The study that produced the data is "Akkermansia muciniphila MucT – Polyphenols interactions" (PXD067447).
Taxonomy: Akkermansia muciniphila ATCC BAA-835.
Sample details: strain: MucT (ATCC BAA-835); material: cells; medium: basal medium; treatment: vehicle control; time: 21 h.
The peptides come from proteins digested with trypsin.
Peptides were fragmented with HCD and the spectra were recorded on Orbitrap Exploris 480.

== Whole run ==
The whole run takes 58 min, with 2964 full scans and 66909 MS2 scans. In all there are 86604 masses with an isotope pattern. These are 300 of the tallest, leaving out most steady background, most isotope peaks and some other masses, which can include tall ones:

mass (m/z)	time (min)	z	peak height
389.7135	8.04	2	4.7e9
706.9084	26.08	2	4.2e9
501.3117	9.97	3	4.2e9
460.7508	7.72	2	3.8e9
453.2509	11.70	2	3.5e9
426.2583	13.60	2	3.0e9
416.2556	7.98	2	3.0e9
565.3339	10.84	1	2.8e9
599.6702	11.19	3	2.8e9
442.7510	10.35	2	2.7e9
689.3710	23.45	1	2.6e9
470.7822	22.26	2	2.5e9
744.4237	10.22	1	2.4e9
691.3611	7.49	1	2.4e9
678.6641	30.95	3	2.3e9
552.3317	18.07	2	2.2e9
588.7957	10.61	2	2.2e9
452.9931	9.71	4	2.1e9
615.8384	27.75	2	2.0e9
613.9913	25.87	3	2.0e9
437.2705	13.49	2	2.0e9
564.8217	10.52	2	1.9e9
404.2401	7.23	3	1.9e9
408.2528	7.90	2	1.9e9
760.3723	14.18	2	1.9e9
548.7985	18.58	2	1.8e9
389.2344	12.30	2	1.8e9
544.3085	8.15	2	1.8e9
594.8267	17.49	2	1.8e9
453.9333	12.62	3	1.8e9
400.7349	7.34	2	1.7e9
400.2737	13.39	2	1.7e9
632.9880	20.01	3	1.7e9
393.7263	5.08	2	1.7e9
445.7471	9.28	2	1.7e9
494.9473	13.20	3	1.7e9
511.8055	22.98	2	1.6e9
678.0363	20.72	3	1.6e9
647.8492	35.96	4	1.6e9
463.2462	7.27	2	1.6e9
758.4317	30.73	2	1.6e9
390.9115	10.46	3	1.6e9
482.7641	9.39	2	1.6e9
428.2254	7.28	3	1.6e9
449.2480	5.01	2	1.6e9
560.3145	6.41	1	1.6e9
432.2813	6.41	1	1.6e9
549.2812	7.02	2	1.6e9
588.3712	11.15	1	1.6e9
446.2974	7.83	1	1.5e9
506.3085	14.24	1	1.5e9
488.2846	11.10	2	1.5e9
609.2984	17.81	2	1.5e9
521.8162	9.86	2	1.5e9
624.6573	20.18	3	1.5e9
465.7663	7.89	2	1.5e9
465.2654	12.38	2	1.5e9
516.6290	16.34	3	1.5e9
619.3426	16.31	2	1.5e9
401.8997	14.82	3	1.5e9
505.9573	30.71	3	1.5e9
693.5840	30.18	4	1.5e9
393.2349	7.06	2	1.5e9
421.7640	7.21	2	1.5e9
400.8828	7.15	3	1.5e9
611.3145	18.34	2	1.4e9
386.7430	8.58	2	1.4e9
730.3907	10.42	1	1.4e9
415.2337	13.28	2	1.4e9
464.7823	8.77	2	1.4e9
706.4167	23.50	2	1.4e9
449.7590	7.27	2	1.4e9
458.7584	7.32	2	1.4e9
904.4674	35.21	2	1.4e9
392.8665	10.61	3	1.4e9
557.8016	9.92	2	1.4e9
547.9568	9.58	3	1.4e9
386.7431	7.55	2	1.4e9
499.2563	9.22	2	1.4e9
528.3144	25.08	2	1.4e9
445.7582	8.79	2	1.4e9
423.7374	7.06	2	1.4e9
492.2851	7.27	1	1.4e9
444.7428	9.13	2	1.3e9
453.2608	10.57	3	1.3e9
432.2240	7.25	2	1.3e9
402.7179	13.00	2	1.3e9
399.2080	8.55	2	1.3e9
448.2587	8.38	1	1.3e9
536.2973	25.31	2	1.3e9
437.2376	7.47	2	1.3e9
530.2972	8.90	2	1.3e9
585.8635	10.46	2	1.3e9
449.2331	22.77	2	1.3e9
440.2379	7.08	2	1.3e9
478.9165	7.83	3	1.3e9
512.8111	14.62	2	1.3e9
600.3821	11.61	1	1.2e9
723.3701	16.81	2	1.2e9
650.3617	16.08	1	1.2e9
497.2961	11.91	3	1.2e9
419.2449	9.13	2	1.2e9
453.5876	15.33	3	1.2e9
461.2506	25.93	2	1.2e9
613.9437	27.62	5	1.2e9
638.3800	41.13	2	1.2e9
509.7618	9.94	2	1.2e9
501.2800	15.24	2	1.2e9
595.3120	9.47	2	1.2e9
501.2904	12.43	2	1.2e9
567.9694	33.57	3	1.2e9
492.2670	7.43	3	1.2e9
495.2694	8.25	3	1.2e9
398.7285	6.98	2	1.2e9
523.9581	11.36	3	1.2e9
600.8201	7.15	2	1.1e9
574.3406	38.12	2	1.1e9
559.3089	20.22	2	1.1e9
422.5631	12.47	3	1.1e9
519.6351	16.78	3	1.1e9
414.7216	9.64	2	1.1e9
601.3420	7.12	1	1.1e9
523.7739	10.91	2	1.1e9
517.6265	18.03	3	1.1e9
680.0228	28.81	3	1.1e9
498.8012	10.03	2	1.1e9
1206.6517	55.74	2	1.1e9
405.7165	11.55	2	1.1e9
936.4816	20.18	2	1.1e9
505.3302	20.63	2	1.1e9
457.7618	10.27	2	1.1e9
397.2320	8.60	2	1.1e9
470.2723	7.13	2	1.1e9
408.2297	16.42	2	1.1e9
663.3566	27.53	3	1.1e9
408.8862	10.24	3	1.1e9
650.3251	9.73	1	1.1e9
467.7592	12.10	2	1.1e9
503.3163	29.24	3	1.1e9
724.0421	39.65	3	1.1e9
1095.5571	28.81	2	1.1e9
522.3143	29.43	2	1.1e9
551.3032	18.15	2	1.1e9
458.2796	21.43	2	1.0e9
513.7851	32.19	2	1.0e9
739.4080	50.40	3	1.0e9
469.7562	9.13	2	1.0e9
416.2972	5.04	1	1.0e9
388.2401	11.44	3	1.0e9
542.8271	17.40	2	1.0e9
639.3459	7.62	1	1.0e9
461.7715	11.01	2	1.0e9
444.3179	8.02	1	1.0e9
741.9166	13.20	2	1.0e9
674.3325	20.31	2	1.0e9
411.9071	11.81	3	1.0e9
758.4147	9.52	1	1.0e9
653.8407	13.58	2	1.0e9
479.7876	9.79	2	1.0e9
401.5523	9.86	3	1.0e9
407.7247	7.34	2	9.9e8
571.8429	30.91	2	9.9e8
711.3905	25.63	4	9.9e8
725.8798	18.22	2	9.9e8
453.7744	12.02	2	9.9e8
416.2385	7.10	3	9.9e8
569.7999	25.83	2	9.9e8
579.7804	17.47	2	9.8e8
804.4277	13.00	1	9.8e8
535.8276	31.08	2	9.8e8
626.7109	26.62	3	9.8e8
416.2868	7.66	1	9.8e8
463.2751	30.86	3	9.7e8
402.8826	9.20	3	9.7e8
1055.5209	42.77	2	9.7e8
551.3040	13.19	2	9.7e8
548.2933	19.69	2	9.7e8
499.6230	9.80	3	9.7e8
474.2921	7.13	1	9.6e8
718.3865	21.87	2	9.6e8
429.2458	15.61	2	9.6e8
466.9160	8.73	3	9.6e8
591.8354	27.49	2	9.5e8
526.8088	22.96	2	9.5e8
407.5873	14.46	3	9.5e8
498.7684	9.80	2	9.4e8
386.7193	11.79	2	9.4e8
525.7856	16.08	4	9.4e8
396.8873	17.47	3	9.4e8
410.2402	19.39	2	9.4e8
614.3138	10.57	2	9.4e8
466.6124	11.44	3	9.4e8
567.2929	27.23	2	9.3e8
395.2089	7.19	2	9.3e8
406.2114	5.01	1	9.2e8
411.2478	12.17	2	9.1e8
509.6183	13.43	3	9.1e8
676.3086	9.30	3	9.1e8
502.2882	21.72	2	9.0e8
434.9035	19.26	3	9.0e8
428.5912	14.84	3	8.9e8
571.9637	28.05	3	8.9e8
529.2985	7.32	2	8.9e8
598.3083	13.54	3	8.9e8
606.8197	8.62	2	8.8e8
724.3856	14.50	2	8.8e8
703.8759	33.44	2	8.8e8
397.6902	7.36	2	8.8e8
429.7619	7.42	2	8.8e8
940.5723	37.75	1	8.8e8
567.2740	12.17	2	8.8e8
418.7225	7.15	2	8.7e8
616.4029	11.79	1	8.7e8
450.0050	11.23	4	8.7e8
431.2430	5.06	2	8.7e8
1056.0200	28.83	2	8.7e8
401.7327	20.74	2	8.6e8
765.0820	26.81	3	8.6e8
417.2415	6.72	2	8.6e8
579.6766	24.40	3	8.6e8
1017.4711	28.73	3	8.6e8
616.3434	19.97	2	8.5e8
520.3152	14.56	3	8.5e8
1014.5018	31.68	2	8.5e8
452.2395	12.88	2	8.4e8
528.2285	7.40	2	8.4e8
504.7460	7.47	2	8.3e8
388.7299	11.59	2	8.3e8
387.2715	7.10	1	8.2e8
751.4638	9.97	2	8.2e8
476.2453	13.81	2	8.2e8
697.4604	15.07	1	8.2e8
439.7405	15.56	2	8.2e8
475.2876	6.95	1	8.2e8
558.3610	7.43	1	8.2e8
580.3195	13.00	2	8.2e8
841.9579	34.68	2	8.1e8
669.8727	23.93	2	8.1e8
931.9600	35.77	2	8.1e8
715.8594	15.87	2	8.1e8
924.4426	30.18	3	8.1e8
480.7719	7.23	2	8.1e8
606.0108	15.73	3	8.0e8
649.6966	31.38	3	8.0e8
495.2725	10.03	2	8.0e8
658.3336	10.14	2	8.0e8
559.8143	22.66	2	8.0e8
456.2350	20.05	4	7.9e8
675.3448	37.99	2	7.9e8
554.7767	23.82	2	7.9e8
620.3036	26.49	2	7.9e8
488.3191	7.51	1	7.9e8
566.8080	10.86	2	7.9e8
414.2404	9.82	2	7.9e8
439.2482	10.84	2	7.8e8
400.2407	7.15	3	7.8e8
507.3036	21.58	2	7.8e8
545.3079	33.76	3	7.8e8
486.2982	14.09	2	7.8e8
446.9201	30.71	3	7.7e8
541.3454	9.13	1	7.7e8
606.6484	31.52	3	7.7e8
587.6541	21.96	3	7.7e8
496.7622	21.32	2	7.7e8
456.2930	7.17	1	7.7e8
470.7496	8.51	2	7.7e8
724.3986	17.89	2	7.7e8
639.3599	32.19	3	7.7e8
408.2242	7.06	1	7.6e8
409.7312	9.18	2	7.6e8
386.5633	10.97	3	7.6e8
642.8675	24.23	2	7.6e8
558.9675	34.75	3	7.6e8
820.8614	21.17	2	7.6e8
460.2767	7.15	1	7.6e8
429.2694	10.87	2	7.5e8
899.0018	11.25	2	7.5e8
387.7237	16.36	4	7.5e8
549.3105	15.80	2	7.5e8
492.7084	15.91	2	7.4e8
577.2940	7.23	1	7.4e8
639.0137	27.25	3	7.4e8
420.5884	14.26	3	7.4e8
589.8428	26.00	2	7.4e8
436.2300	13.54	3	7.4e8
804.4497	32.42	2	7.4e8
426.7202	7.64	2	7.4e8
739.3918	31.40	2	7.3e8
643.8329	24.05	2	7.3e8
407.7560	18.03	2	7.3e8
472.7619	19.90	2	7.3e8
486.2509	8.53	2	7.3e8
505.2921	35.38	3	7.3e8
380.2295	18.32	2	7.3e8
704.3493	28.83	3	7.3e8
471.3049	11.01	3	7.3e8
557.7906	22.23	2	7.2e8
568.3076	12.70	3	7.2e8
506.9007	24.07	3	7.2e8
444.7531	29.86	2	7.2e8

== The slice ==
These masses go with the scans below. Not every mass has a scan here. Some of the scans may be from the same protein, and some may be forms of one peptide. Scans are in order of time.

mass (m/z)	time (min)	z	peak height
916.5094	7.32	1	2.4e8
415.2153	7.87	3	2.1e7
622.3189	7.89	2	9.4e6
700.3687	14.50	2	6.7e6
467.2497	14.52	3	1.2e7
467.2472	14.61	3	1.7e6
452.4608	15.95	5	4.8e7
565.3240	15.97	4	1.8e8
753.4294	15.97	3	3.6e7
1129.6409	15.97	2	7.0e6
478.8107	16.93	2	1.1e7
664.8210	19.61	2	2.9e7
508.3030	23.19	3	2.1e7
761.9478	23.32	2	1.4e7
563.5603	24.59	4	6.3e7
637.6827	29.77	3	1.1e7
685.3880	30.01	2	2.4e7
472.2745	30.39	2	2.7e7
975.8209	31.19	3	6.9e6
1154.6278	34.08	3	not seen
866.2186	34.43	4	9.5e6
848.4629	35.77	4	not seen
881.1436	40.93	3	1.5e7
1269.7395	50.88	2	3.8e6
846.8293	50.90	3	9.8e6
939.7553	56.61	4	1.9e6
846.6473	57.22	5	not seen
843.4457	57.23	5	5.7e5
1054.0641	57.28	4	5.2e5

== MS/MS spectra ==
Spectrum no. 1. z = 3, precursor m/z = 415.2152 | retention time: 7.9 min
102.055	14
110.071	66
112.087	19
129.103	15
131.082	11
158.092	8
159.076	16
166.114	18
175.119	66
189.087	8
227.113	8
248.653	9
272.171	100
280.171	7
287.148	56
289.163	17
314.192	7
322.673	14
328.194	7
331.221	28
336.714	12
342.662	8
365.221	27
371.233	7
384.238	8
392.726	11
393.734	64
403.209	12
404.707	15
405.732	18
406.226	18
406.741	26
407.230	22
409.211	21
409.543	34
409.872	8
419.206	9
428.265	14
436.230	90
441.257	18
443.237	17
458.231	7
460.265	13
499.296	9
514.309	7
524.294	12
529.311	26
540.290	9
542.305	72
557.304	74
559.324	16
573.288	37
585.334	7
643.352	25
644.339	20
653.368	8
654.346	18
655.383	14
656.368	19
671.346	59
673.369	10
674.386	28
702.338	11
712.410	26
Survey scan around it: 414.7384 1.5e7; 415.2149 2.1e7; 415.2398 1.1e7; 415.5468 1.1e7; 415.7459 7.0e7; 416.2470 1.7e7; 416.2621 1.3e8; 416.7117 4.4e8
Proposed sequence: RVQGTEHFNR
Confidence in the match: 0.99
Assigned peaks: E immonium = 102.055; H immonium = 110.071; R-NH3 immonium = 112.087; int GT-CO = 131.082; y1-NH3 = 158.092; int GT = 159.076; y1 = 175.119; y4^2 = 287.148; y2 = 289.163; y5-H2O^2 = 342.662; b3 = 384.238; b7^2 = 404.707; parent-H2O^3 = 409.211; parent-NH3^3 = 409.543; y3-NH3 = 419.206; y3 = 436.230; b4 = 441.257; a5 = 514.309; b5-H2O = 524.294; b5 = 542.305; y4 = 573.288; a6 = 643.352; b6 = 671.346; y5 = 702.338

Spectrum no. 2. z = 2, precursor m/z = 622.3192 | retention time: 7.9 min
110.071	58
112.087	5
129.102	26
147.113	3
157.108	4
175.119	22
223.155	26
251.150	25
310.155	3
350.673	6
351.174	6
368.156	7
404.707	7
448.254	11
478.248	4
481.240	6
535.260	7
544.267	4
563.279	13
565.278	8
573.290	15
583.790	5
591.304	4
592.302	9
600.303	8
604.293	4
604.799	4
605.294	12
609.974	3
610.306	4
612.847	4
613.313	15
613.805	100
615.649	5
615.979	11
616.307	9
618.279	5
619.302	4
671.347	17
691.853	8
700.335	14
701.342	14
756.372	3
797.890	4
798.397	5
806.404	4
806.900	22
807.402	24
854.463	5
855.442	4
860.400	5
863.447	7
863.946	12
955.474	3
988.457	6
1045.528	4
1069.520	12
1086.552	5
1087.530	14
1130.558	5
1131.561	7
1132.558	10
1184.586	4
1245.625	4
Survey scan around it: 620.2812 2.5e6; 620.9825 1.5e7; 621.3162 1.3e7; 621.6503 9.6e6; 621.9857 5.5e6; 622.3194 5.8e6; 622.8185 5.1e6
The same neutral mass as scan 1, at another charge and at about the same time. Shared peaks include that scan's b6, b7^2, y1 and y4.
Proposed sequence: RVQGTEHFNR
Confidence in the match: 0.99
Assigned peaks: H immonium = 110.071; R-NH3 immonium = 112.087; y1-H2O = 157.108; y1 = 175.119; int TEH = 368.156; b7^2 = 404.707; b9^2 = 535.260; y9^2 = 544.267; y4 = 573.290; parent-H2O^2 = 613.313; parent-NH3^2 = 613.805; b6 = 671.347; y7 = 860.400; b8 = 955.474; y8 = 988.457; b9 = 1069.520; y9 = 1087.530

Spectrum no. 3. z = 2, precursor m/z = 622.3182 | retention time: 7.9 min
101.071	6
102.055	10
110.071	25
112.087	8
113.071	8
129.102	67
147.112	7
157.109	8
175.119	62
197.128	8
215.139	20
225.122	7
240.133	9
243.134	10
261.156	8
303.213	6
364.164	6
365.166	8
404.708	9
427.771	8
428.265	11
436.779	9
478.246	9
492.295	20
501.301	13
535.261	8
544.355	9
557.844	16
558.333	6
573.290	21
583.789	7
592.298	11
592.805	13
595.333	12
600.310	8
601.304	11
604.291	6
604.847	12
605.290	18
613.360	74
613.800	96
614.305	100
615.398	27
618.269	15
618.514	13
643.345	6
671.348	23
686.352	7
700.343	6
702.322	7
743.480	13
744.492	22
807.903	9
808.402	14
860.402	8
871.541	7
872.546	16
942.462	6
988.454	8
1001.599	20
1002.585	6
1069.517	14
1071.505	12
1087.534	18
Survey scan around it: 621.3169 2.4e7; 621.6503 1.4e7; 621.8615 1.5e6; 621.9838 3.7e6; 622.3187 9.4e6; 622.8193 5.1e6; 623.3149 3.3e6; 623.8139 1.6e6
The same neutral mass as scan 1, at another charge and at about the same time. The peaks in common include scan 1's b6, b7^2, y1, y4 and y5.
Proposed sequence: RVQGTEHFNR
Confidence in the match: 0.99
Assigned peaks: Q immonium = 101.071; E immonium = 102.055; H immonium = 110.071; R-NH3 immonium = 112.087; y1-H2O = 157.109; y1 = 175.119; b7^2 = 404.708; b8^2 = 478.246; b9^2 = 535.261; y4 = 573.290; parent-NH3^2 = 613.800; parent-NH3^2 M+1 = 614.305; b6 = 671.348; y5 = 702.322; b7 = 808.402; y7 = 860.402; y8 = 988.454; b9 = 1069.517; y9 = 1087.534

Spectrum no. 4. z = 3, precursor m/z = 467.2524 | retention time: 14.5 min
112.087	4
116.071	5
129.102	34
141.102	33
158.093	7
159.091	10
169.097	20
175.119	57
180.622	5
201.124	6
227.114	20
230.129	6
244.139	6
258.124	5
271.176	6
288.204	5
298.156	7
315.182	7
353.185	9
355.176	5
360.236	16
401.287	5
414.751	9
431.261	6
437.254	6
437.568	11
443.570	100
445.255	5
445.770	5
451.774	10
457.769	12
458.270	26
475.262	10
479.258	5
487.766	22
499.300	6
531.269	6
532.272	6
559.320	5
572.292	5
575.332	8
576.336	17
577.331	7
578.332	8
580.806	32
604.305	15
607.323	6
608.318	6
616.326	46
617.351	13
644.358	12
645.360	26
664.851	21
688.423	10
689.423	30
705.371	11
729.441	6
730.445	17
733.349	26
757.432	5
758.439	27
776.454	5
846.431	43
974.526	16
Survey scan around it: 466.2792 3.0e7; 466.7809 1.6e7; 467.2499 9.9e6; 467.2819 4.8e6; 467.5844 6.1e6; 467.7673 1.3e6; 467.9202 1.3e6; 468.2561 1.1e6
Proposed sequence: APAWKLEEDGKR
Confidence in the match: 0.90
Assigned peaks: R-NH3 immonium = 112.087; a2 = 141.102; y1-NH3 = 158.093; W immonium = 159.091; b2 = 169.097; y1 = 175.119; y3^2 = 180.622; int AW-CO = 230.129; int AW = 258.124; int WK = 315.182; int PAW = 355.176; y3 = 360.236; y11^3 = 443.570; y4 = 475.262; y8-NH3^2 = 479.258; y8^2 = 487.766; int AWKL = 499.300; y9-NH3^2 = 572.292; y9^2 = 580.806; y5 = 604.305; y10-H2O^2 = 607.323; y10^2 = 616.326; y11^2 = 664.851; y6 = 733.349; y7 = 846.431; y8 = 974.526

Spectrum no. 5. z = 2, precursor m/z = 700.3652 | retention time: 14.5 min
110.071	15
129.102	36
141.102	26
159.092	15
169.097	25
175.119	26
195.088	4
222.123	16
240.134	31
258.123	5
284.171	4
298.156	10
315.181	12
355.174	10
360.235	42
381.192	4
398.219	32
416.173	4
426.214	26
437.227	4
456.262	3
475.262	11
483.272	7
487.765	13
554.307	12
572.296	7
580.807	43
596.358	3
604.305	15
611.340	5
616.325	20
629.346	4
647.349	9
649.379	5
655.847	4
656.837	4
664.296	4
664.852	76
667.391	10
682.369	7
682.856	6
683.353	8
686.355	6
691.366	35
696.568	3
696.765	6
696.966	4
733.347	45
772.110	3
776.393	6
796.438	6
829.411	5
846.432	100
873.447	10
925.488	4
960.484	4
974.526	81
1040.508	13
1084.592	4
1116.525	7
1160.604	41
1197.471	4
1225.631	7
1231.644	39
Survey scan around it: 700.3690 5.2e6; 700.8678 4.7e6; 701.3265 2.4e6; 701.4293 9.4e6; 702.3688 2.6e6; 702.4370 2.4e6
The same neutral mass as scan 4, at another charge and at about the same time. Shared peaks include scan 4's y5, y6, y7, y8, y8^2, y9^2, y10^2 and y11^2.
Proposed sequence: APAWKLEEDGKR
Confidence in the match: 0.90
Assigned peaks: a2 = 141.102; W immonium = 159.092; b2 = 169.097; y1 = 175.119; b3-H2O = 222.123; b3 = 240.134; int AW = 258.123; int WK = 315.181; int PAW = 355.174; y3 = 360.235; a4 = 398.219; b4 = 426.214; y4 = 475.262; int PAWK = 483.272; y8^2 = 487.765; b5 = 554.307; y9-NH3^2 = 572.296; y9^2 = 580.807; int PAWKL = 596.358; y5 = 604.305; y10^2 = 616.325; b6-H2O = 649.379; y11-H2O^2 = 655.847; y11^2 = 664.852; b6 = 667.391; parent-H2O^2 = 691.366; y6 = 733.347; b7 = 796.438; y7-NH3 = 829.411; y7 = 846.432; y8 = 974.526; b9 = 1040.508; y9 = 1160.604; b11 = 1225.631; y10 = 1231.644

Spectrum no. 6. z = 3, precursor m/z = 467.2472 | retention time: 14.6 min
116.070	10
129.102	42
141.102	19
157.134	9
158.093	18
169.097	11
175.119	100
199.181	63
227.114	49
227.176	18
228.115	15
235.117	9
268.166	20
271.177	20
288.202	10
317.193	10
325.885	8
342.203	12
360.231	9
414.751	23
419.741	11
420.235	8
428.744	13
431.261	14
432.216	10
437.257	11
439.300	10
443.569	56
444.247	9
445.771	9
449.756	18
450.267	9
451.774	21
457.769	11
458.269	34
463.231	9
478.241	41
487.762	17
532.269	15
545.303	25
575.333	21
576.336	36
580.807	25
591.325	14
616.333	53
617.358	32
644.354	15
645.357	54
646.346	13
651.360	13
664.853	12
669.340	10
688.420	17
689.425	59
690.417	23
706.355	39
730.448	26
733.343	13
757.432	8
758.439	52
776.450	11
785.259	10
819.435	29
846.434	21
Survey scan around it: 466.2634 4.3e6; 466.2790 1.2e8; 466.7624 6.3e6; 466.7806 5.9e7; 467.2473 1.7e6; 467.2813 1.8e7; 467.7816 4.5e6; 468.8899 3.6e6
The same neutral mass as scan 5, at another charge and at about the same time. Shared peaks include that scan's y1, y3, y6, y7, y8^2, y9^2, y10^2 and y11^2.
Proposed sequence: APAWKLEEDGKR
Confidence in the match: 0.90
Assigned peaks: a2 = 141.102; y1-NH3 = 158.093; b2 = 169.097; y1 = 175.119; y3 = 360.231; y11^3 = 443.569; y8^2 = 487.762; y9^2 = 580.807; y10^2 = 616.333; y11^2 = 664.853; y6 = 733.343; y7 = 846.434

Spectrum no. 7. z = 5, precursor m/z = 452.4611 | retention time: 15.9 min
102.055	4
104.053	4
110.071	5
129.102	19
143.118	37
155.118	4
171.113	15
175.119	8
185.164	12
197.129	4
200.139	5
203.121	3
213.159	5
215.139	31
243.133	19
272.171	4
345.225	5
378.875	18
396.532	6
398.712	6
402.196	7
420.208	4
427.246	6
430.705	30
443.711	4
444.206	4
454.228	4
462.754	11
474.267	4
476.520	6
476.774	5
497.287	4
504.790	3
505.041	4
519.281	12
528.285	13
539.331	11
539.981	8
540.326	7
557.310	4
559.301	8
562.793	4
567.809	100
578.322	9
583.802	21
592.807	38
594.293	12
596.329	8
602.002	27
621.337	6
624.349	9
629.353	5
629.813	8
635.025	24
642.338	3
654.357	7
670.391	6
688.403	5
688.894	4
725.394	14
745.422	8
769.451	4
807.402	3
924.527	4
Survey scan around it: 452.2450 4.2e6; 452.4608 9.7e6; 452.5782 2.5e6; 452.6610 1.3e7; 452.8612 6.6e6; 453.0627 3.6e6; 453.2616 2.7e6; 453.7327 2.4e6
Proposed sequence: LEIVADKNKIPLQHEAAGRR
Confidence in the match: 0.99
Assigned peaks: E immonium = 102.055; H immonium = 110.071; y1 = 175.119; int IV-CO = 185.164; int IV = 213.159; a2 = 215.139; b2 = 243.133; y10^3 = 378.875; y7^2 = 398.712; y8-NH3^2 = 454.228; y13^3 = 497.287; y9^2 = 519.281; y14^3 = 539.981; y10-NH3^2 = 559.301; y10^2 = 567.809; y15^3 = 578.322; y16^3 = 602.002; y11^2 = 624.349; y17^3 = 635.025; y12^2 = 688.403; y13^2 = 745.422; b7 = 769.451
Likely interfering peptide: AVEMAKADGPLPR, 3+, precursor 452.24. Ions: b2 = 171.113; y2 = 272.171; y5 = 539.331; y6 = 654.357; y7 = 725.394; y9 = 924.527

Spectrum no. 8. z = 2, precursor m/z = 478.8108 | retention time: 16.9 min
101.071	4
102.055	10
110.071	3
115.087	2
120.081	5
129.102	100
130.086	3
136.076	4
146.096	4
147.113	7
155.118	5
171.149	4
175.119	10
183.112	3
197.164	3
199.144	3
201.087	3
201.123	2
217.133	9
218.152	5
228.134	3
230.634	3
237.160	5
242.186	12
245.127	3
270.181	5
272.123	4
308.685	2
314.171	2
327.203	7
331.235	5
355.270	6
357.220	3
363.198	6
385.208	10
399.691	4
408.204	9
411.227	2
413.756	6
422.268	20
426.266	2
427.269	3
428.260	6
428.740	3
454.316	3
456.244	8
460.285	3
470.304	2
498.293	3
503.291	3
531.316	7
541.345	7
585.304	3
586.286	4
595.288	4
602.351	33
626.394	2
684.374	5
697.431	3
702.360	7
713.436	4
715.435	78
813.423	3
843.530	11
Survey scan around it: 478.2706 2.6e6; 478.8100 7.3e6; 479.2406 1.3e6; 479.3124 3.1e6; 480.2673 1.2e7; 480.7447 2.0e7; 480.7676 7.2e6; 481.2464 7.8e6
Proposed sequence: IKIAAELAK
Confidence in the match: 0.99
Assigned peaks: E immonium = 102.055; y1-H2O = 129.102; y1-NH3 = 130.086; y1 = 147.113; int AE = 201.087; y2-NH3 = 201.123; y2 = 218.152; b2 = 242.186; int AAE = 272.123; int AEL = 314.171; y3 = 331.235; b3 = 355.270; int IAAE = 385.208; y8-NH3^2 = 413.756; y8^2 = 422.268; parent-NH3^2 = 470.304; y5 = 531.316; y6 = 602.351; b6 = 626.394; y7-H2O = 697.431; y7 = 715.435; y8 = 843.530

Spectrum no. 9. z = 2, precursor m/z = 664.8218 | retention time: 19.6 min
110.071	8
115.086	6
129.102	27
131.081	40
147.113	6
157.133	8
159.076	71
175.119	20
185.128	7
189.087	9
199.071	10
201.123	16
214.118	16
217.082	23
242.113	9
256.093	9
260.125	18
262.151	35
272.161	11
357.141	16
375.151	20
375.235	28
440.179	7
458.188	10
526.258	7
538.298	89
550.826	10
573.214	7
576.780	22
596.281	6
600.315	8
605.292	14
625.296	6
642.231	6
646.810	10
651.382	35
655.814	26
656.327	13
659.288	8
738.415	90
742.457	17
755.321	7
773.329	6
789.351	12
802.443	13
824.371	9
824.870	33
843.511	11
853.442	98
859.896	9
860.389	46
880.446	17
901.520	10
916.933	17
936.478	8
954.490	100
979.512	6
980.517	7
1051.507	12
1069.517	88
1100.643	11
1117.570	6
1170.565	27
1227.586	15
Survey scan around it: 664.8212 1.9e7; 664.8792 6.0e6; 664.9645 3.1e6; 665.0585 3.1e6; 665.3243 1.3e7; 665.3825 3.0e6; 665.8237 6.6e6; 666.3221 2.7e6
Proposed sequence: TGTDTDSIYISR
Confidence in the match: 0.99
Assigned peaks: a2 = 131.081; b2 = 159.076; y1 = 175.119; int TD-CO = 189.087; int TD-H2O = 199.071; int SI = 201.123; int TD = 217.082; b3-H2O = 242.113; b3 = 260.125; y2 = 262.151; b4-H2O = 357.141; b4 = 375.151; y3 = 375.235; b5-H2O = 458.188; y9-H2O^2 = 526.258; y4 = 538.298; b6-H2O = 573.214; y10-H2O^2 = 576.780; y11-H2O^2 = 605.292; y5 = 651.382; parent-H2O^2 = 655.814; y6 = 738.415; b8-H2O = 773.329; y7 = 853.442; y8-H2O = 936.478; y8 = 954.490; y9-H2O = 1051.507; y9 = 1069.517; y10 = 1170.565; y11 = 1227.586

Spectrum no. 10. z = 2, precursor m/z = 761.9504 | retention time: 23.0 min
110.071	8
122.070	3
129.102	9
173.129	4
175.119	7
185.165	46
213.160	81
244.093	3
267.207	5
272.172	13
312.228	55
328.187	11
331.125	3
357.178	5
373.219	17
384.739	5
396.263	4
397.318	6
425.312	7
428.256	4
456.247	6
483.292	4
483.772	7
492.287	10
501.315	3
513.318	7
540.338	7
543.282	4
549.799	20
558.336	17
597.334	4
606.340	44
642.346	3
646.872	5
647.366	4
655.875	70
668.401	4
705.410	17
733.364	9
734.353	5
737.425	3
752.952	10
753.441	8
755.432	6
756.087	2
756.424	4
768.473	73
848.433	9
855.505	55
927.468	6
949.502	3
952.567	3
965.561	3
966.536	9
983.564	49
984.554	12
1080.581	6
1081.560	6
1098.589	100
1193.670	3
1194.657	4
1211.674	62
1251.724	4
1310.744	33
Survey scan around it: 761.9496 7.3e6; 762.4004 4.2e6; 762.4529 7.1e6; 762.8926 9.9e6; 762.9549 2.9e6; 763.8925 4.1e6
Proposed sequence: LVVIDQSPIGKTPR
Confidence in the match: 0.99
Assigned peaks: y1 = 175.119; a2 = 185.165; b2 = 213.160; int DQ = 244.093; y2 = 272.172; b3 = 312.228; int VID = 328.187; int DQS = 331.125; int IDQ = 357.178; y3 = 373.219; y7^2 = 384.739; int PIGK = 396.263; a4 = 397.318; b4 = 425.312; y8^2 = 428.256; int VIDQ = 456.247; y9-NH3^2 = 483.772; y9^2 = 492.287; y4 = 501.315; b5 = 540.338; y10^2 = 549.799; y5 = 558.336; y11-H2O^2 = 597.334; y11^2 = 606.340; y12-H2O^2 = 646.872; y12-NH3^2 = 647.366; y12^2 = 655.875; b6 = 668.401; y13^2 = 705.410; b7-H2O = 737.425; parent-H2O^2 = 752.952; parent-NH3^2 = 753.441; b7 = 755.432; y7 = 768.473; y8 = 855.505; b9 = 965.561; y9-NH3 = 966.536; y9 = 983.564; y10-H2O = 1080.581; y10-NH3 = 1081.560; y10 = 1098.589; y11-H2O = 1193.670; y11-NH3 = 1194.657; y11 = 1211.674; b12 = 1251.724; y12 = 1310.744

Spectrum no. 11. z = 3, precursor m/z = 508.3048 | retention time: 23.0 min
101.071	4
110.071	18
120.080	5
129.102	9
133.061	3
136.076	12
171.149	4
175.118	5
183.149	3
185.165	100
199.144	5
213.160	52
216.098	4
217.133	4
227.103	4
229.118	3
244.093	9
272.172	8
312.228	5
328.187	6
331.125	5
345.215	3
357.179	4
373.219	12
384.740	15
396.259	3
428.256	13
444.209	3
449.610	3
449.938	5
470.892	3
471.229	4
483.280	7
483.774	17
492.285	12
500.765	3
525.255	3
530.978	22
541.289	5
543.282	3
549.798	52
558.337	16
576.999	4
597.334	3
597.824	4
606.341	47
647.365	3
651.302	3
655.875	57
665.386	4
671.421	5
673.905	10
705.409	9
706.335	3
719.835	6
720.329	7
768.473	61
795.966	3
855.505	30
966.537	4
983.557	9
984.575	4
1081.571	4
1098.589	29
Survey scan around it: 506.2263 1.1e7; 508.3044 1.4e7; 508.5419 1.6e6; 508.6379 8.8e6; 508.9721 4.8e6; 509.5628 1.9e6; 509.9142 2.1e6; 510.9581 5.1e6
Same neutral mass as scan 10, at another charge and at about the same time. The peaks in common include that scan's y8^2, y9, y9^2, y10, y10^2, y11^2, y12^2 and y13^2.
Proposed sequence: LVVIDQSPIGKTPR
Confidence in the match: 0.99
Assigned peaks: Q immonium = 101.071; int VV-CO = 171.149; y1 = 175.118; a2 = 185.165; int VV = 199.144; b2 = 213.160; int QS = 216.098; int ID = 229.118; int DQ = 244.093; y2 = 272.172; b3 = 312.228; int VID = 328.187; int DQS = 331.125; int IDQ = 357.179; y3 = 373.219; y7^2 = 384.740; int PIGK = 396.259; y8^2 = 428.256; int IDQS = 444.209; y9-H2O^2 = 483.280; y9-NH3^2 = 483.774; y9^2 = 492.285; y10-NH3^2 = 541.289; y10^2 = 549.798; y5 = 558.337; y11-H2O^2 = 597.334; y11-NH3^2 = 597.824; y11^2 = 606.341; y12-NH3^2 = 647.365; y12^2 = 655.875; y6 = 671.421; y13^2 = 705.409; y7 = 768.473; y8 = 855.505; y9-NH3 = 966.537; y9 = 983.557; y10-NH3 = 1081.571; y10 = 1098.589

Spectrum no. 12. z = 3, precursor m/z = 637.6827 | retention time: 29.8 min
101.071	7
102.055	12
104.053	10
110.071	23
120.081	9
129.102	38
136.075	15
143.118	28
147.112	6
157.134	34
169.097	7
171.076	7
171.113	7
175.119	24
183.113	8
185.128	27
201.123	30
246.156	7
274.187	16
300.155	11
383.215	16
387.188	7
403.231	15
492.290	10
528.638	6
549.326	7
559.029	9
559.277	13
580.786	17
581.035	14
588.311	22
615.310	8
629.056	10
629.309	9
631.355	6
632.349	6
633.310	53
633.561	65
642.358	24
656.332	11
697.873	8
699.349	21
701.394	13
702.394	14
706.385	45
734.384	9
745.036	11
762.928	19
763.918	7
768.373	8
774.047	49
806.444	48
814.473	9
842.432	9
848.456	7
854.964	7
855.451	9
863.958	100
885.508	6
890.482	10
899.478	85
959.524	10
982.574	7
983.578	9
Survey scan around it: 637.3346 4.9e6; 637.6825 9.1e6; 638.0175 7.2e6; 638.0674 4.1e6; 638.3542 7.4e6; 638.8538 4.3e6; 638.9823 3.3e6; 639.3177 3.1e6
Proposed sequence: IADSLQTALRINPDEVR
Confidence in the match: 0.75
Alternatives: LADSLQTALRINPDEVR, 0.20
The I/L forms fit the peaks equally well.
Assigned peaks under the best match: Q immonium = 101.071; E immonium = 102.055; a2 = 157.134; y1 = 175.119; int SL-H2O = 183.113; b2 = 185.128; int SL = 201.123; y2 = 274.187; b3 = 300.155; b4 = 387.188; y3 = 403.231; y5 = 615.310; y11^2 = 642.358; y12-NH3^2 = 697.873; y12^2 = 706.385; y13^2 = 762.928; y14^2 = 806.444; y7 = 842.432; y15-NH3^2 = 855.451; y15^2 = 863.958; y16^2 = 899.478

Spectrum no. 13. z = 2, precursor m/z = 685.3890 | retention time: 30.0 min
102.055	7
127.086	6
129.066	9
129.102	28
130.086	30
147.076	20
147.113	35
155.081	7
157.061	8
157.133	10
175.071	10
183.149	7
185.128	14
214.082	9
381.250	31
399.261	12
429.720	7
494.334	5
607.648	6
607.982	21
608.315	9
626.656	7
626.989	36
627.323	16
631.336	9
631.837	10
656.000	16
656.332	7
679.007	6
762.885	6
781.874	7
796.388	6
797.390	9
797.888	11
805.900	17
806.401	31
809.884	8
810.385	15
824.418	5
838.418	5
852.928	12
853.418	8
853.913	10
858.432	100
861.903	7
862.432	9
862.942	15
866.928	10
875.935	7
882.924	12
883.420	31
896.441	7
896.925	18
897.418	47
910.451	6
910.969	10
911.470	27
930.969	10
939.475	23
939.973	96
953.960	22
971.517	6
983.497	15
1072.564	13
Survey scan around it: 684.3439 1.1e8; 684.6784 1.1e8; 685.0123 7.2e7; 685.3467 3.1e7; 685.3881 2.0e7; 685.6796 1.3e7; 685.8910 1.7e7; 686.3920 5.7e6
Proposed sequence: AIITIPGEEASIR
Confidence in the match: 0.90
Assigned peaks: E immonium = 102.055; a2 = 157.133; b2 = 185.128; b4-H2O = 381.250; b4 = 399.261; y8^2 = 429.720; b5-H2O = 494.334; y8 = 858.432; y9 = 971.517; y10 = 1072.564

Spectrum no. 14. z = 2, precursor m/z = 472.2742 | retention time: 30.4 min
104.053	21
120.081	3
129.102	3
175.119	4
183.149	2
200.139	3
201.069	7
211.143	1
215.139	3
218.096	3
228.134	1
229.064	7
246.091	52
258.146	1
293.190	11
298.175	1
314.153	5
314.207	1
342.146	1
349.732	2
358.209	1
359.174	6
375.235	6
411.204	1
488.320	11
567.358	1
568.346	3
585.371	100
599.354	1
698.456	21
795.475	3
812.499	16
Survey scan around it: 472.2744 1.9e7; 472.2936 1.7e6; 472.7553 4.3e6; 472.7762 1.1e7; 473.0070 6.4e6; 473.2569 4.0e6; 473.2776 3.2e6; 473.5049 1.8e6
Proposed sequence: MNLPISIR
Confidence in the match: 0.99
Assigned peaks: M immonium = 104.053; y1 = 175.119; int LP-CO = 183.149; int NL-CO = 200.139; int LP = 211.143; a2 = 218.096; int NL = 228.134; b2-NH3 = 229.064; b2 = 246.091; y5^2 = 293.190; int PIS = 298.175; int ISI = 314.207; b3-NH3 = 342.146; y6^2 = 349.732; y3-NH3 = 358.209; b3 = 359.174; y3 = 375.235; y4 = 488.320; y5-H2O = 567.358; y5-NH3 = 568.346; y5 = 585.371; y6 = 698.456; y7-NH3 = 795.475; y7 = 812.499

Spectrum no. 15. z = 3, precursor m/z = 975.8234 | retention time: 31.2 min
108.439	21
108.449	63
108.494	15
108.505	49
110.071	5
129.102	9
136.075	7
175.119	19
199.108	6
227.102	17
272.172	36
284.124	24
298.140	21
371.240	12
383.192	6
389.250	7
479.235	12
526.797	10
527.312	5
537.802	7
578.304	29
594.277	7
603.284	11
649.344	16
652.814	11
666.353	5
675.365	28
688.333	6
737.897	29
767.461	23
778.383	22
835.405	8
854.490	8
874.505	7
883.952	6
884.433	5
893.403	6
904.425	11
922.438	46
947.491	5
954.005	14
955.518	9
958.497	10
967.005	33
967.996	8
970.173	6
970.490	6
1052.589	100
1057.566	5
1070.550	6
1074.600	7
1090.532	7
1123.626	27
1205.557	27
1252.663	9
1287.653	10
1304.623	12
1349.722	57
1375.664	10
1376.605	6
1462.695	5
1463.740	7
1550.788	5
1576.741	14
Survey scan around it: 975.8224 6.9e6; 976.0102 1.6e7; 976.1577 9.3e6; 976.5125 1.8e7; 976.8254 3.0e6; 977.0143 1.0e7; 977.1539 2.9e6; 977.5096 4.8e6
Proposed sequence: HGGNIVAEGSPADVASNPEAPTSPWLVPR
Confidence in the match: 0.99
Assigned peaks: H immonium = 110.071; y1 = 175.119; int PT = 199.108; int PE = 227.102; y2 = 272.172; int PAD = 284.124; int PEA = 298.140; y3 = 371.240; int PADV = 383.192; b5 = 479.235; y9^2 = 526.797; b6 = 578.304; b13-H2O^2 = 594.277; b13^2 = 603.284; b7 = 649.344; b14^2 = 652.814; y12-H2O^2 = 666.353; y12^2 = 675.365; b15^2 = 688.333; y6 = 767.461; b8 = 778.383; b9 = 835.405; y7 = 854.490; b19-NH3^2 = 893.403; b10-H2O = 904.425; b10 = 922.438; y9 = 1052.589; b12 = 1090.532; y10 = 1123.626; b13 = 1205.557; y11 = 1252.663; b14 = 1304.623; y12 = 1349.722; b15 = 1375.664; b16 = 1462.695; y14 = 1550.788; b17 = 1576.741

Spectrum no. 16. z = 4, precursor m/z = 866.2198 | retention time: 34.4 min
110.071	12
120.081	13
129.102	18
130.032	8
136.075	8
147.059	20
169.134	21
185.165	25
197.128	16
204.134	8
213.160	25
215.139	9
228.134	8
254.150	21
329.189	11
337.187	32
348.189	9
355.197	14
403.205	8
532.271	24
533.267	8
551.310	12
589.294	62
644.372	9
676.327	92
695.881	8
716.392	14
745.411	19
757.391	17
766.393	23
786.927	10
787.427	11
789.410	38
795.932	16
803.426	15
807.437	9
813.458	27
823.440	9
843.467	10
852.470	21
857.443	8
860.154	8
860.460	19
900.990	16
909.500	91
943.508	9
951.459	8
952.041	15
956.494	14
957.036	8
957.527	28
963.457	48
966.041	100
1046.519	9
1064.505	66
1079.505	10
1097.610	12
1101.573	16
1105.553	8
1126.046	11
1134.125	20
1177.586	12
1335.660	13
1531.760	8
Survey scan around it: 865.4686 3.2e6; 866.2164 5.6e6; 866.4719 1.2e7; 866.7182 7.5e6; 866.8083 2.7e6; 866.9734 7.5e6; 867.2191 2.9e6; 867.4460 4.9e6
Proposed sequence: LVLTGADKHNLNNVTLNIPVGTLTC(+71.04)ISGPSGSGK
Confidence in the match: 0.75
Assigned peaks: H immonium = 110.071; y1-H2O = 129.102; int PV-CO = 169.134; a2 = 185.165; int PV = 197.128; y2 = 204.134; b2 = 213.160; int LT = 215.139; int NL = 228.134; int PVG = 254.150; y4 = 348.189; int PVGT = 355.197; y6 = 532.271; y7 = 589.294; y8 = 676.327; b13^2 = 695.881; b14^2 = 745.411; y16-H2O^2 = 757.391; y16^2 = 766.393; b15-H2O^2 = 786.927; b15-NH3^2 = 787.427; y9 = 789.410; b15^2 = 795.932; b16-H2O^2 = 843.467; b16^2 = 852.470; b17-NH3^2 = 900.990; b17^2 = 909.500; b18-H2O^2 = 957.036; b18-NH3^2 = 957.527; y10 = 963.457; b18^2 = 966.041; y11 = 1064.505; b22-H2O^2 = 1134.125; y12 = 1177.586; y14 = 1335.660

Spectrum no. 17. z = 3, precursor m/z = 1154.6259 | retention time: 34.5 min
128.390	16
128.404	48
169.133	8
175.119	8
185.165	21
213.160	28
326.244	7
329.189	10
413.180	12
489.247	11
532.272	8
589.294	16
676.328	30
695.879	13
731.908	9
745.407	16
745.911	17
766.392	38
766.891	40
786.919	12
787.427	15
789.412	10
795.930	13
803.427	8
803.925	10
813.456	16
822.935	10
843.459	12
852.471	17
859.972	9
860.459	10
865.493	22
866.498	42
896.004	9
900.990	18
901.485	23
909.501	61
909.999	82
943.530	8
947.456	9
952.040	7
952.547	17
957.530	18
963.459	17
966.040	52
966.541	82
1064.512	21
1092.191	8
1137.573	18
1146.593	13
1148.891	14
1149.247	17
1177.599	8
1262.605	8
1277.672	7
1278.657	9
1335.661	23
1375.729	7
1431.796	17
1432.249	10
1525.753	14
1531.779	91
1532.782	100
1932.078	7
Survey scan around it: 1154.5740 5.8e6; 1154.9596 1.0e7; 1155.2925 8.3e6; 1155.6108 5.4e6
Proposed sequence: LVLTGADKHNLNNVTLNIPVGTLTC(+71.04)ISGPSGSGK
Confidence in the match: 0.75
Assigned peaks: a2 = 185.165; b2 = 213.160; b3 = 326.244; y6 = 532.272; y7 = 589.294; y8 = 676.328; b13^2 = 695.879; b14^2 = 745.407; b14^2 M+1 = 745.911; y16^2 = 766.392; y16^2 M+1 = 766.891; b15-H2O^2 = 786.919; b15-NH3^2 = 787.427; y9 = 789.412; b15^2 = 795.930; y17^2 = 822.935; b16-H2O^2 = 843.459; b16^2 = 852.471; b17-NH3^2 = 900.990; b17-NH3^2 M+1 = 901.485; b17^2 = 909.501; b17^2 M+1 = 909.999; b18-NH3^2 = 957.530; y10 = 963.459; b18^2 = 966.040; b18^2 M+1 = 966.541; y11 = 1064.512; y12 = 1177.599; y14 = 1335.661; y16 = 1531.779; y16 M+1 = 1532.782

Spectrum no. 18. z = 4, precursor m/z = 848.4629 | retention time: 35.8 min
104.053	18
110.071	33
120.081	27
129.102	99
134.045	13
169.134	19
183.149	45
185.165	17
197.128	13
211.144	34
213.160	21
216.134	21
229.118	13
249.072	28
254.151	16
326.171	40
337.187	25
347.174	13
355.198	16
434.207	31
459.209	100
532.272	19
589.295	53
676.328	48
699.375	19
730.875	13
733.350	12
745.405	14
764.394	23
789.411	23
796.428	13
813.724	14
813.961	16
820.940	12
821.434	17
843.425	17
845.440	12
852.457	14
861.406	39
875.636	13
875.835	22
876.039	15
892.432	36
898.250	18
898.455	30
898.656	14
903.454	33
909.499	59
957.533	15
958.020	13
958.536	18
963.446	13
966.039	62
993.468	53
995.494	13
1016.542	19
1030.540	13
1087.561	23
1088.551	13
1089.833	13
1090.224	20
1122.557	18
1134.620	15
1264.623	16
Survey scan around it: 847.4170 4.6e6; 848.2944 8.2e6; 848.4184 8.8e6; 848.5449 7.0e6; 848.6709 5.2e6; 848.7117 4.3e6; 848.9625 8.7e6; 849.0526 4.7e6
Proposed sequence: LVLTGADKHNLNNVTLNIPVGTLTCISGPSGSGK
Confidence in the match: 0.90
Assigned peaks: H immonium = 110.071; y1-H2O = 129.102; a2 = 185.165; b2 = 213.160; int PVG = 254.151; int PVGT = 355.198; y6 = 532.272; y7 = 589.295; y8 = 676.328; y16^2 = 730.875; b14^2 = 745.405; y9 = 789.411; b17^2 = 909.499; b18-NH3^2 = 957.533; b18^2 = 966.039; y11 = 993.468; y12-H2O = 1088.551; b22-NH3^2 = 1134.620; y14 = 1264.623

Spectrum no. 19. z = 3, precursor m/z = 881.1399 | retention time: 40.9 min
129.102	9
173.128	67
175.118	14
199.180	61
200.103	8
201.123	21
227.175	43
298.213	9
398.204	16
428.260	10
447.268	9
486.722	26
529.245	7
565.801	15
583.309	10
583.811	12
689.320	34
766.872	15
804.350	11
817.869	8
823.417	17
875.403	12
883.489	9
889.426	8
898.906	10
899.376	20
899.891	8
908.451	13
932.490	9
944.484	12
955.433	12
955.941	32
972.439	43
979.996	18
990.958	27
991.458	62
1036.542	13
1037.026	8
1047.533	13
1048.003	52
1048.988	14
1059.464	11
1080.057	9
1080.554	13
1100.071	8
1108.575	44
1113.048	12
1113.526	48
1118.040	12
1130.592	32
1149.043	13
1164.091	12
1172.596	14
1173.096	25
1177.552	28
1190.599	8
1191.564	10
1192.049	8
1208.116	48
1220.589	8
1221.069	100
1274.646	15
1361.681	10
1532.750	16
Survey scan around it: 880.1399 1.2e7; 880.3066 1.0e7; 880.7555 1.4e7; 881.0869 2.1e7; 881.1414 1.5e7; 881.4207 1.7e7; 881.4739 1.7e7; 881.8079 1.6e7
Proposed sequence: ILAQGSLAEILGNSGSPTGEWLSGKR
Confidence in the match: 0.99
Assigned peaks: y1 = 175.118; a2 = 199.180; b2 = 227.175; b3 = 298.213; y4 = 447.268; y10^2 = 565.801; y15^2 = 766.872; y16^2 = 823.417; b9 = 883.489; y8 = 932.490; y18^2 = 944.484; y19^2 = 979.996; y20^2 = 1036.542; y21^2 = 1080.057; y21^2 M+1 = 1080.554; y22^2 = 1108.575; y10 = 1130.592; y23-NH3^2 = 1164.091; y23^2 = 1172.596; y23^2 M+1 = 1173.096; y24^2 = 1208.116; y12 = 1274.646; y13 = 1361.681; y15 = 1532.750

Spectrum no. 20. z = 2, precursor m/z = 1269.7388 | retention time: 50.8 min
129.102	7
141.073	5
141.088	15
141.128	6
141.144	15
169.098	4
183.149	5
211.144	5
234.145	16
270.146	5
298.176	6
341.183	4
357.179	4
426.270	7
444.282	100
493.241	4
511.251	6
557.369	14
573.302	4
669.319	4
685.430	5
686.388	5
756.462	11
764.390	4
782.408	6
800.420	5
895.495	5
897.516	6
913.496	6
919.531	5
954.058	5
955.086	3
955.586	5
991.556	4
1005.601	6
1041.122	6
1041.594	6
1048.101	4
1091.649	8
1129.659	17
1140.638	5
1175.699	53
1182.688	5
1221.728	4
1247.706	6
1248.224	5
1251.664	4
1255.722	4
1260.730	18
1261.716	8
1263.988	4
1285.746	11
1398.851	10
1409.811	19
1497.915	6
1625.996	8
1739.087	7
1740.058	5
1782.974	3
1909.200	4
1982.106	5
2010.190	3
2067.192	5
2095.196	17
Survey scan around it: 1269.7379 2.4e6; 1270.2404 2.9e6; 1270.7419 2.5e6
Proposed sequence: STPATATGLLQVLRPLYAQLPLSK
Confidence in the match: 0.99
Assigned peaks: y1-H2O = 129.102; int PA = 169.098; int PL-CO = 183.149; int PL = 211.144; y2 = 234.145; int TPA = 270.146; int PLS = 298.176; int PATA = 341.183; b4 = 357.179; y4-H2O = 426.270; y4 = 444.282; b6-H2O = 511.251; y5 = 557.369; int PLYAQ = 573.302; b8-H2O = 669.319; y6 = 685.430; int PLYAQL = 686.388; y7 = 756.462; b9-H2O = 782.408; b9 = 800.420; b10-H2O = 895.495; b10 = 913.496; y8 = 919.531; y17^2 = 955.086; y17^2 M+1 = 955.586; b19^2 = 991.556; y18^2 = 1005.601; y19^2 = 1041.122; b20^2 = 1048.101; y20^2 = 1091.649; y10 = 1129.659; b12 = 1140.638; y22^2 = 1175.699; parent-H2O^2 = 1260.730; y11 = 1285.746; y12 = 1398.851; b14 = 1409.811; y13 = 1497.915; y14 = 1625.996; y15 = 1739.087; y17 = 1909.200; b19 = 1982.106; y18 = 2010.190; a20 = 2067.192; b20 = 2095.196

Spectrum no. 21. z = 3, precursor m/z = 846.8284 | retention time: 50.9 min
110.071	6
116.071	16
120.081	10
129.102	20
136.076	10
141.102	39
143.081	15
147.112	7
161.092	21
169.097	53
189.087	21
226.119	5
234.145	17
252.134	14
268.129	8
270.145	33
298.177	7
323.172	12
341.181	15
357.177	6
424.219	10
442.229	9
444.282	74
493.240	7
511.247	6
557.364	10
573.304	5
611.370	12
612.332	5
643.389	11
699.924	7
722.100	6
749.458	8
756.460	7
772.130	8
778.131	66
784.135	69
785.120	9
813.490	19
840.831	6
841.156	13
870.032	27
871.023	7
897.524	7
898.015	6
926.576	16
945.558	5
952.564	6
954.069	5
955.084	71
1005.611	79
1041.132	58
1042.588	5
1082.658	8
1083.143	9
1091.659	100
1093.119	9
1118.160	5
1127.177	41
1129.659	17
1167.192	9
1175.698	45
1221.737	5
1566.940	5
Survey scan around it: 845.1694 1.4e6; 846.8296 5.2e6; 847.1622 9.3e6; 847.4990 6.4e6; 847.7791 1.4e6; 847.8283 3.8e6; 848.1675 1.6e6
Same neutral mass as scan 20, at another charge and at about the same time. Recurring here: scan 20's y5, y7, y10, y17^2, y18^2, y19^2, y20^2 and y22^2.
Proposed sequence: STPATATGLLQVLRPLYAQLPLSK
Confidence in the match: 0.99
Assigned peaks: y1-H2O = 129.102; Y immonium = 136.076; int PA-CO = 141.102; y1 = 147.112; a2 = 161.092; int PA = 169.097; b2 = 189.087; y2 = 234.145; int TPA-H2O = 252.134; b3-H2O = 268.129; int TPA = 270.145; int PLS = 298.177; int PATA = 341.181; b4 = 357.177; int PATAT = 442.229; y4 = 444.282; b6-H2O = 511.247; y5 = 557.364; int PLYAQ = 573.304; y11^2 = 643.389; y12^2 = 699.924; y13^2 = 749.458; y7 = 756.460; y22^3 = 784.135; y14^2 = 813.490; parent-H2O^3 = 840.831; parent-NH3^3 = 841.156; y15^2 = 870.032; y16^2 = 926.576; y17^2 = 955.084; y18^2 = 1005.611; y19^2 = 1041.132; y20-H2O^2 = 1082.658; y20-NH3^2 = 1083.143; y20^2 = 1091.659; y21-H2O^2 = 1118.160; y21^2 = 1127.177; y10 = 1129.659; y22-NH3^2 = 1167.192; y22^2 = 1175.698

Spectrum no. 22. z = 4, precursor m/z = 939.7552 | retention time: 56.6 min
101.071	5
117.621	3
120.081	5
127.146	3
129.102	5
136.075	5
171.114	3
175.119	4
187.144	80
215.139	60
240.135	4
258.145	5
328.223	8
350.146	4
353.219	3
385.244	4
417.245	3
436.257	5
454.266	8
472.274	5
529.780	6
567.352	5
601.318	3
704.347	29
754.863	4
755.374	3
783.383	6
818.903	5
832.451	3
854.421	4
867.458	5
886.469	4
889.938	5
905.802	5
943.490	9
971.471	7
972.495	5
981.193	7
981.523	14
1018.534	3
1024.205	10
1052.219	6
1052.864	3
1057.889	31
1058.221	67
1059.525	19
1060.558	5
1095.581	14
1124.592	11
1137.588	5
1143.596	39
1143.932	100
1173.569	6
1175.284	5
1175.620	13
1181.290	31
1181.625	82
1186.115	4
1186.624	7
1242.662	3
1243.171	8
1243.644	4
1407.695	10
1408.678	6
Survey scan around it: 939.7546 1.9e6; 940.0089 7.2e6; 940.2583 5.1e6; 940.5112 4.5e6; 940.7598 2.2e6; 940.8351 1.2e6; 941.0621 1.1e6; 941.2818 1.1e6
Proposed sequence: TLLGSITEILDYLRILYAAAGTPHDPETGKELER
Confidence in the match: 0.99
Assigned peaks: Y immonium = 136.075; int LG = 171.114; y1 = 175.119; a2 = 187.144; b2 = 215.139; int KE-H2O = 240.135; int KE = 258.145; b3 = 328.223; int PHD = 350.146; b4 = 385.244; y3 = 417.245; b5-H2O = 454.266; b5 = 472.274; y9^2 = 529.780; b6-H2O = 567.352; y12^2 = 704.347; y13^2 = 754.863; y14^2 = 783.383; y15^2 = 818.903; y7 = 832.451; y16^2 = 854.421; y23^3 = 867.458; y17^2 = 889.938; y24^3 = 905.802; y25^3 = 943.490; y18^2 = 971.471; y26^3 = 981.193; y26^3 M+1 = 981.523; y27^3 = 1024.205; y28^3 = 1057.889; y28^3 M+1 = 1058.221; y29^3 = 1095.581; y30^3 = 1124.592; y31^3 = 1143.596; y31^3 M+1 = 1143.932; y10 = 1173.569; y32^3 = 1181.290; y32^3 M+1 = 1181.625; y12 = 1407.695

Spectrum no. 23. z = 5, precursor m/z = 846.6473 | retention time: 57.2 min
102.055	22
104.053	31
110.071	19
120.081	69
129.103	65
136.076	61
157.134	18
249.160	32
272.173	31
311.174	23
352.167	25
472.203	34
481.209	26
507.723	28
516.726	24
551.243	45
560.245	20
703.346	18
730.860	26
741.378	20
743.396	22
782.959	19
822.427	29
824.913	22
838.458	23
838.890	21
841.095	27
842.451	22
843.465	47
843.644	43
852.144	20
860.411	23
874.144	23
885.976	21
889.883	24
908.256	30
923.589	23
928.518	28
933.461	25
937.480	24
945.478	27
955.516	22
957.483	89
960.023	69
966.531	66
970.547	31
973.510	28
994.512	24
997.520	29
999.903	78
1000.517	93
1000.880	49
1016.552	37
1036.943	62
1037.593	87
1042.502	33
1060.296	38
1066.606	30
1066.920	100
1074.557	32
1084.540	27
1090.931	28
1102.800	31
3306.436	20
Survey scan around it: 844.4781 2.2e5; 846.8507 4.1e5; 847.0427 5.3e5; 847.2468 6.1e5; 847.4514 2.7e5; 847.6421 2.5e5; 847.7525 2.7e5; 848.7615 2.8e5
Proposed sequence: YM(+15.99)HSPVETASLTDVENTIKLLLELVKSLMPGDSFGHKL
Confidence in the match: 0.60
Assigned peaks: E immonium = 102.055; M immonium = 104.053; H immonium = 110.071; F immonium = 120.081; Y immonium = 136.076; b8-H2O^2 = 472.203; b8^2 = 481.209; b9-H2O^2 = 507.723; b9^2 = 516.726; b10-H2O^2 = 551.243; b10^2 = 560.245; b15^2 = 838.890; y8 = 860.411; y9 = 957.483; y28^3 = 1037.593; y29^3 = 1066.606

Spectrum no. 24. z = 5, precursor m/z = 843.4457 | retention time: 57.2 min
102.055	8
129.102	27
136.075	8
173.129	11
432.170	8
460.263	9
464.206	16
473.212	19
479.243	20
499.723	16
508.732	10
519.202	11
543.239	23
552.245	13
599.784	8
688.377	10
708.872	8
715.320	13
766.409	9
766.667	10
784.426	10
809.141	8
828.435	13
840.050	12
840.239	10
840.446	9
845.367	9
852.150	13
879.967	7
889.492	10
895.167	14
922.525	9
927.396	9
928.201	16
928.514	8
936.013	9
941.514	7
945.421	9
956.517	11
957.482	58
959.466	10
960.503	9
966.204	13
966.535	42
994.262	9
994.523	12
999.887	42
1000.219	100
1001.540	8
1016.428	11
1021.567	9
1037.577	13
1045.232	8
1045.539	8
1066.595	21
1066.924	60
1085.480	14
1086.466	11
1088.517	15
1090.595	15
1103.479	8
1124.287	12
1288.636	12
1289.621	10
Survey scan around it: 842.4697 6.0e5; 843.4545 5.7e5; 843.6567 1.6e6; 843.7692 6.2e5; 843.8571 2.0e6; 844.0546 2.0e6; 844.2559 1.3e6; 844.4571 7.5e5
Proposed sequence: YMHSPVETASLTDVENTIKLLLELVKSLMPGDSFGHKL
Confidence in the match: 0.90
Assigned peaks: E immonium = 102.055; Y immonium = 136.075; b3 = 432.170; b8-H2O^2 = 464.206; b8^2 = 473.212; y9^2 = 479.243; b9-H2O^2 = 499.723; b9^2 = 508.732; b4 = 519.202; b10-H2O^2 = 543.239; b10^2 = 552.245; b11-H2O^2 = 599.784; y6 = 688.377; y13^2 = 708.872; b6 = 715.320; parent-NH3^5 = 840.050; b8-H2O = 927.396; y17^2 = 936.013; b8 = 945.421; y9 = 957.482; y26^3 = 966.204; y26^3 M+1 = 966.535; y27^3 = 999.887; y27^3 M+1 = 1000.219; y28^3 = 1037.577; y29^3 = 1066.595; y29^3 M+1 = 1066.924; b10-H2O = 1085.480; y10 = 1088.517; b10 = 1103.479; y12 = 1288.636

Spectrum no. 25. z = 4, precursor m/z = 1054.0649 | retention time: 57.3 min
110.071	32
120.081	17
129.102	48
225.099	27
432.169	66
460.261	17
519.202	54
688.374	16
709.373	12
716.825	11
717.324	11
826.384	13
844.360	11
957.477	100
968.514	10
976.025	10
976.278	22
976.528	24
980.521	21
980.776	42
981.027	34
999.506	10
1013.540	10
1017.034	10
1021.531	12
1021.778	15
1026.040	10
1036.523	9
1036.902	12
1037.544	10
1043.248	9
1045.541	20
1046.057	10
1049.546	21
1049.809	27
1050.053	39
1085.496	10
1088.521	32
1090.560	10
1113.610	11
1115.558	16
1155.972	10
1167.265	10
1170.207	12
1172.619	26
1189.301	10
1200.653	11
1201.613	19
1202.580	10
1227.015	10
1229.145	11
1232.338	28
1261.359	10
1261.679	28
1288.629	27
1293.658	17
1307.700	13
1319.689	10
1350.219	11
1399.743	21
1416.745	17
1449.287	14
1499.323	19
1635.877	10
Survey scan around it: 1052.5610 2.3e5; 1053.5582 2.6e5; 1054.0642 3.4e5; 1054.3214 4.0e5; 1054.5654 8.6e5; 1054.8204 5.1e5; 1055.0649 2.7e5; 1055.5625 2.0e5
Same neutral mass as scan 24, in a different charge state and at about the same time. The peaks in common include scan 24's b3, b4, y6, y9, y10 and y12.
Proposed sequence: YMHSPVETASLTDVENTIKLLLELVKSLMPGDSFGHKL
Confidence in the match: 0.90
Assigned peaks: H immonium = 110.071; F immonium = 120.081; int HS = 225.099; b3 = 432.169; int KSLM = 460.261; b4 = 519.202; y6 = 688.374; b13^2 = 716.825; b13^2 M+1 = 717.324; b7 = 844.360; y9 = 957.477; y36^4 = 980.521; y36^4 M+1 = 980.776; y36^4 M+2 = 981.027; parent-H2O^4 = 1049.546; parent-NH3^4 = 1049.809; parent-NH3^4 M+1 = 1050.053; y10 = 1088.521; b20^2 = 1115.558; y11 = 1201.613; y34^3 = 1232.338; y35^3 = 1261.359; y12 = 1288.629; y13 = 1416.745; y27^2 = 1499.323

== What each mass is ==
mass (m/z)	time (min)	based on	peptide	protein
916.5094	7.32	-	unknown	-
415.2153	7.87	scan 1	RVQGTEHFNR	UvrABC system protein A (B2UL01)
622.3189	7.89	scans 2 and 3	RVQGTEHFNR	UvrABC system protein A (B2UL01)
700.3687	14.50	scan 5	APAWKLEEDGKR	UvrABC system protein A (B2UL01)
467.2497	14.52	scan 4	APAWKLEEDGKR	UvrABC system protein A (B2UL01)
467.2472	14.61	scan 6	APAWKLEEDGKR	UvrABC system protein A (B2UL01)
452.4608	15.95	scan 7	LEIVADKNKIPLQHEAAGRR	Peptidase M42 family protein (B2UP05)
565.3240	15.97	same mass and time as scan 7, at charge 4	LEIVADKNKIPLQHEAAGRR	Peptidase M42 family protein (B2UP05)
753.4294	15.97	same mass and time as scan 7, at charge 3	LEIVADKNKIPLQHEAAGRR	Peptidase M42 family protein (B2UP05)
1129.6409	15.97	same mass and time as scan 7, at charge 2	LEIVADKNKIPLQHEAAGRR	Peptidase M42 family protein (B2UP05)
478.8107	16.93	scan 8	IKIAAELAK	UvrABC system protein A (B2UL01)
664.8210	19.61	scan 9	TGTDTDSIYISR	Peptidase M42 family protein (B2UP05)
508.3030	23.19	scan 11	LVVIDQSPIGKTPR	UvrABC system protein A (B2UL01)
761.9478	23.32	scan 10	LVVIDQSPIGKTPR	UvrABC system protein A (B2UL01)
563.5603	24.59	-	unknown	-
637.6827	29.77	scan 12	IADSLQTALRINPDEVR (I or L uncertain)	UvrABC system protein A (B2UL01)
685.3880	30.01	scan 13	AIITIPGEEASIR	UvrABC system protein A (B2UL01)
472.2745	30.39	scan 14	MNLPISIR	UvrABC system protein A (B2UL01)
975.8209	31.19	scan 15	HGGNIVAEGSPADVASNPEAPTSPWLVPR	UvrABC system protein A (B2UL01)
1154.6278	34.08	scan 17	LVLTGADKHNLNNVTLNIPVGTLTC(+71.04)ISGPSGSGK (uncertain)	UvrABC system protein A (B2UL01), if the peptide is right
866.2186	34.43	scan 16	LVLTGADKHNLNNVTLNIPVGTLTC(+71.04)ISGPSGSGK (uncertain)	UvrABC system protein A (B2UL01), if the peptide is right
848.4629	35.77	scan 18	LVLTGADKHNLNNVTLNIPVGTLTCISGPSGSGK	UvrABC system protein A (B2UL01)
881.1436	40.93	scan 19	ILAQGSLAEILGNSGSPTGEWLSGKR	UvrABC system protein A (B2UL01)
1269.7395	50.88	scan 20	STPATATGLLQVLRPLYAQLPLSK	UvrABC system protein A (B2UL01)
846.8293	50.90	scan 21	STPATATGLLQVLRPLYAQLPLSK	UvrABC system protein A (B2UL01)
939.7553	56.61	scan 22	TLLGSITEILDYLRILYAAAGTPHDPETGKELER	UvrABC system protein A (B2UL01)
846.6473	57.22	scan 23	YM(+15.99)HSPVETASLTDVENTIKLLLELVKSLMPGDSFGHKL (uncertain)	Peptidase M42 family protein (B2UP05), if the peptide is right
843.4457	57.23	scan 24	YMHSPVETASLTDVENTIKLLLELVKSLMPGDSFGHKL	Peptidase M42 family protein (B2UP05)
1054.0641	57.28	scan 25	YMHSPVETASLTDVENTIKLLLELVKSLMPGDSFGHKL	Peptidase M42 family protein (B2UP05)

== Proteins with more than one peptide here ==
- Scans 1, 2, 3, 4, 5, 6, 8, 10, 11, 12, 13, 14, 15, 18, 19, 20, 21 and 22: 12 peptides of UvrABC system protein A (Amuc_1452, B2UL01). These scans cover residues 1-8, 97-130, 218-247, 464-489, 504-537, 562-609, 725-745 and 805-833 of its 833 residues. Scans 16 and 17 may belong here too.
- Scans 7, 9, 24 and 25: 3 peptides of Peptidase M42 family protein (Amuc_0537, B2UP05). These scans cover residues 277-308 and 322-359 of its 359 residues. Scan 23 may belong here too.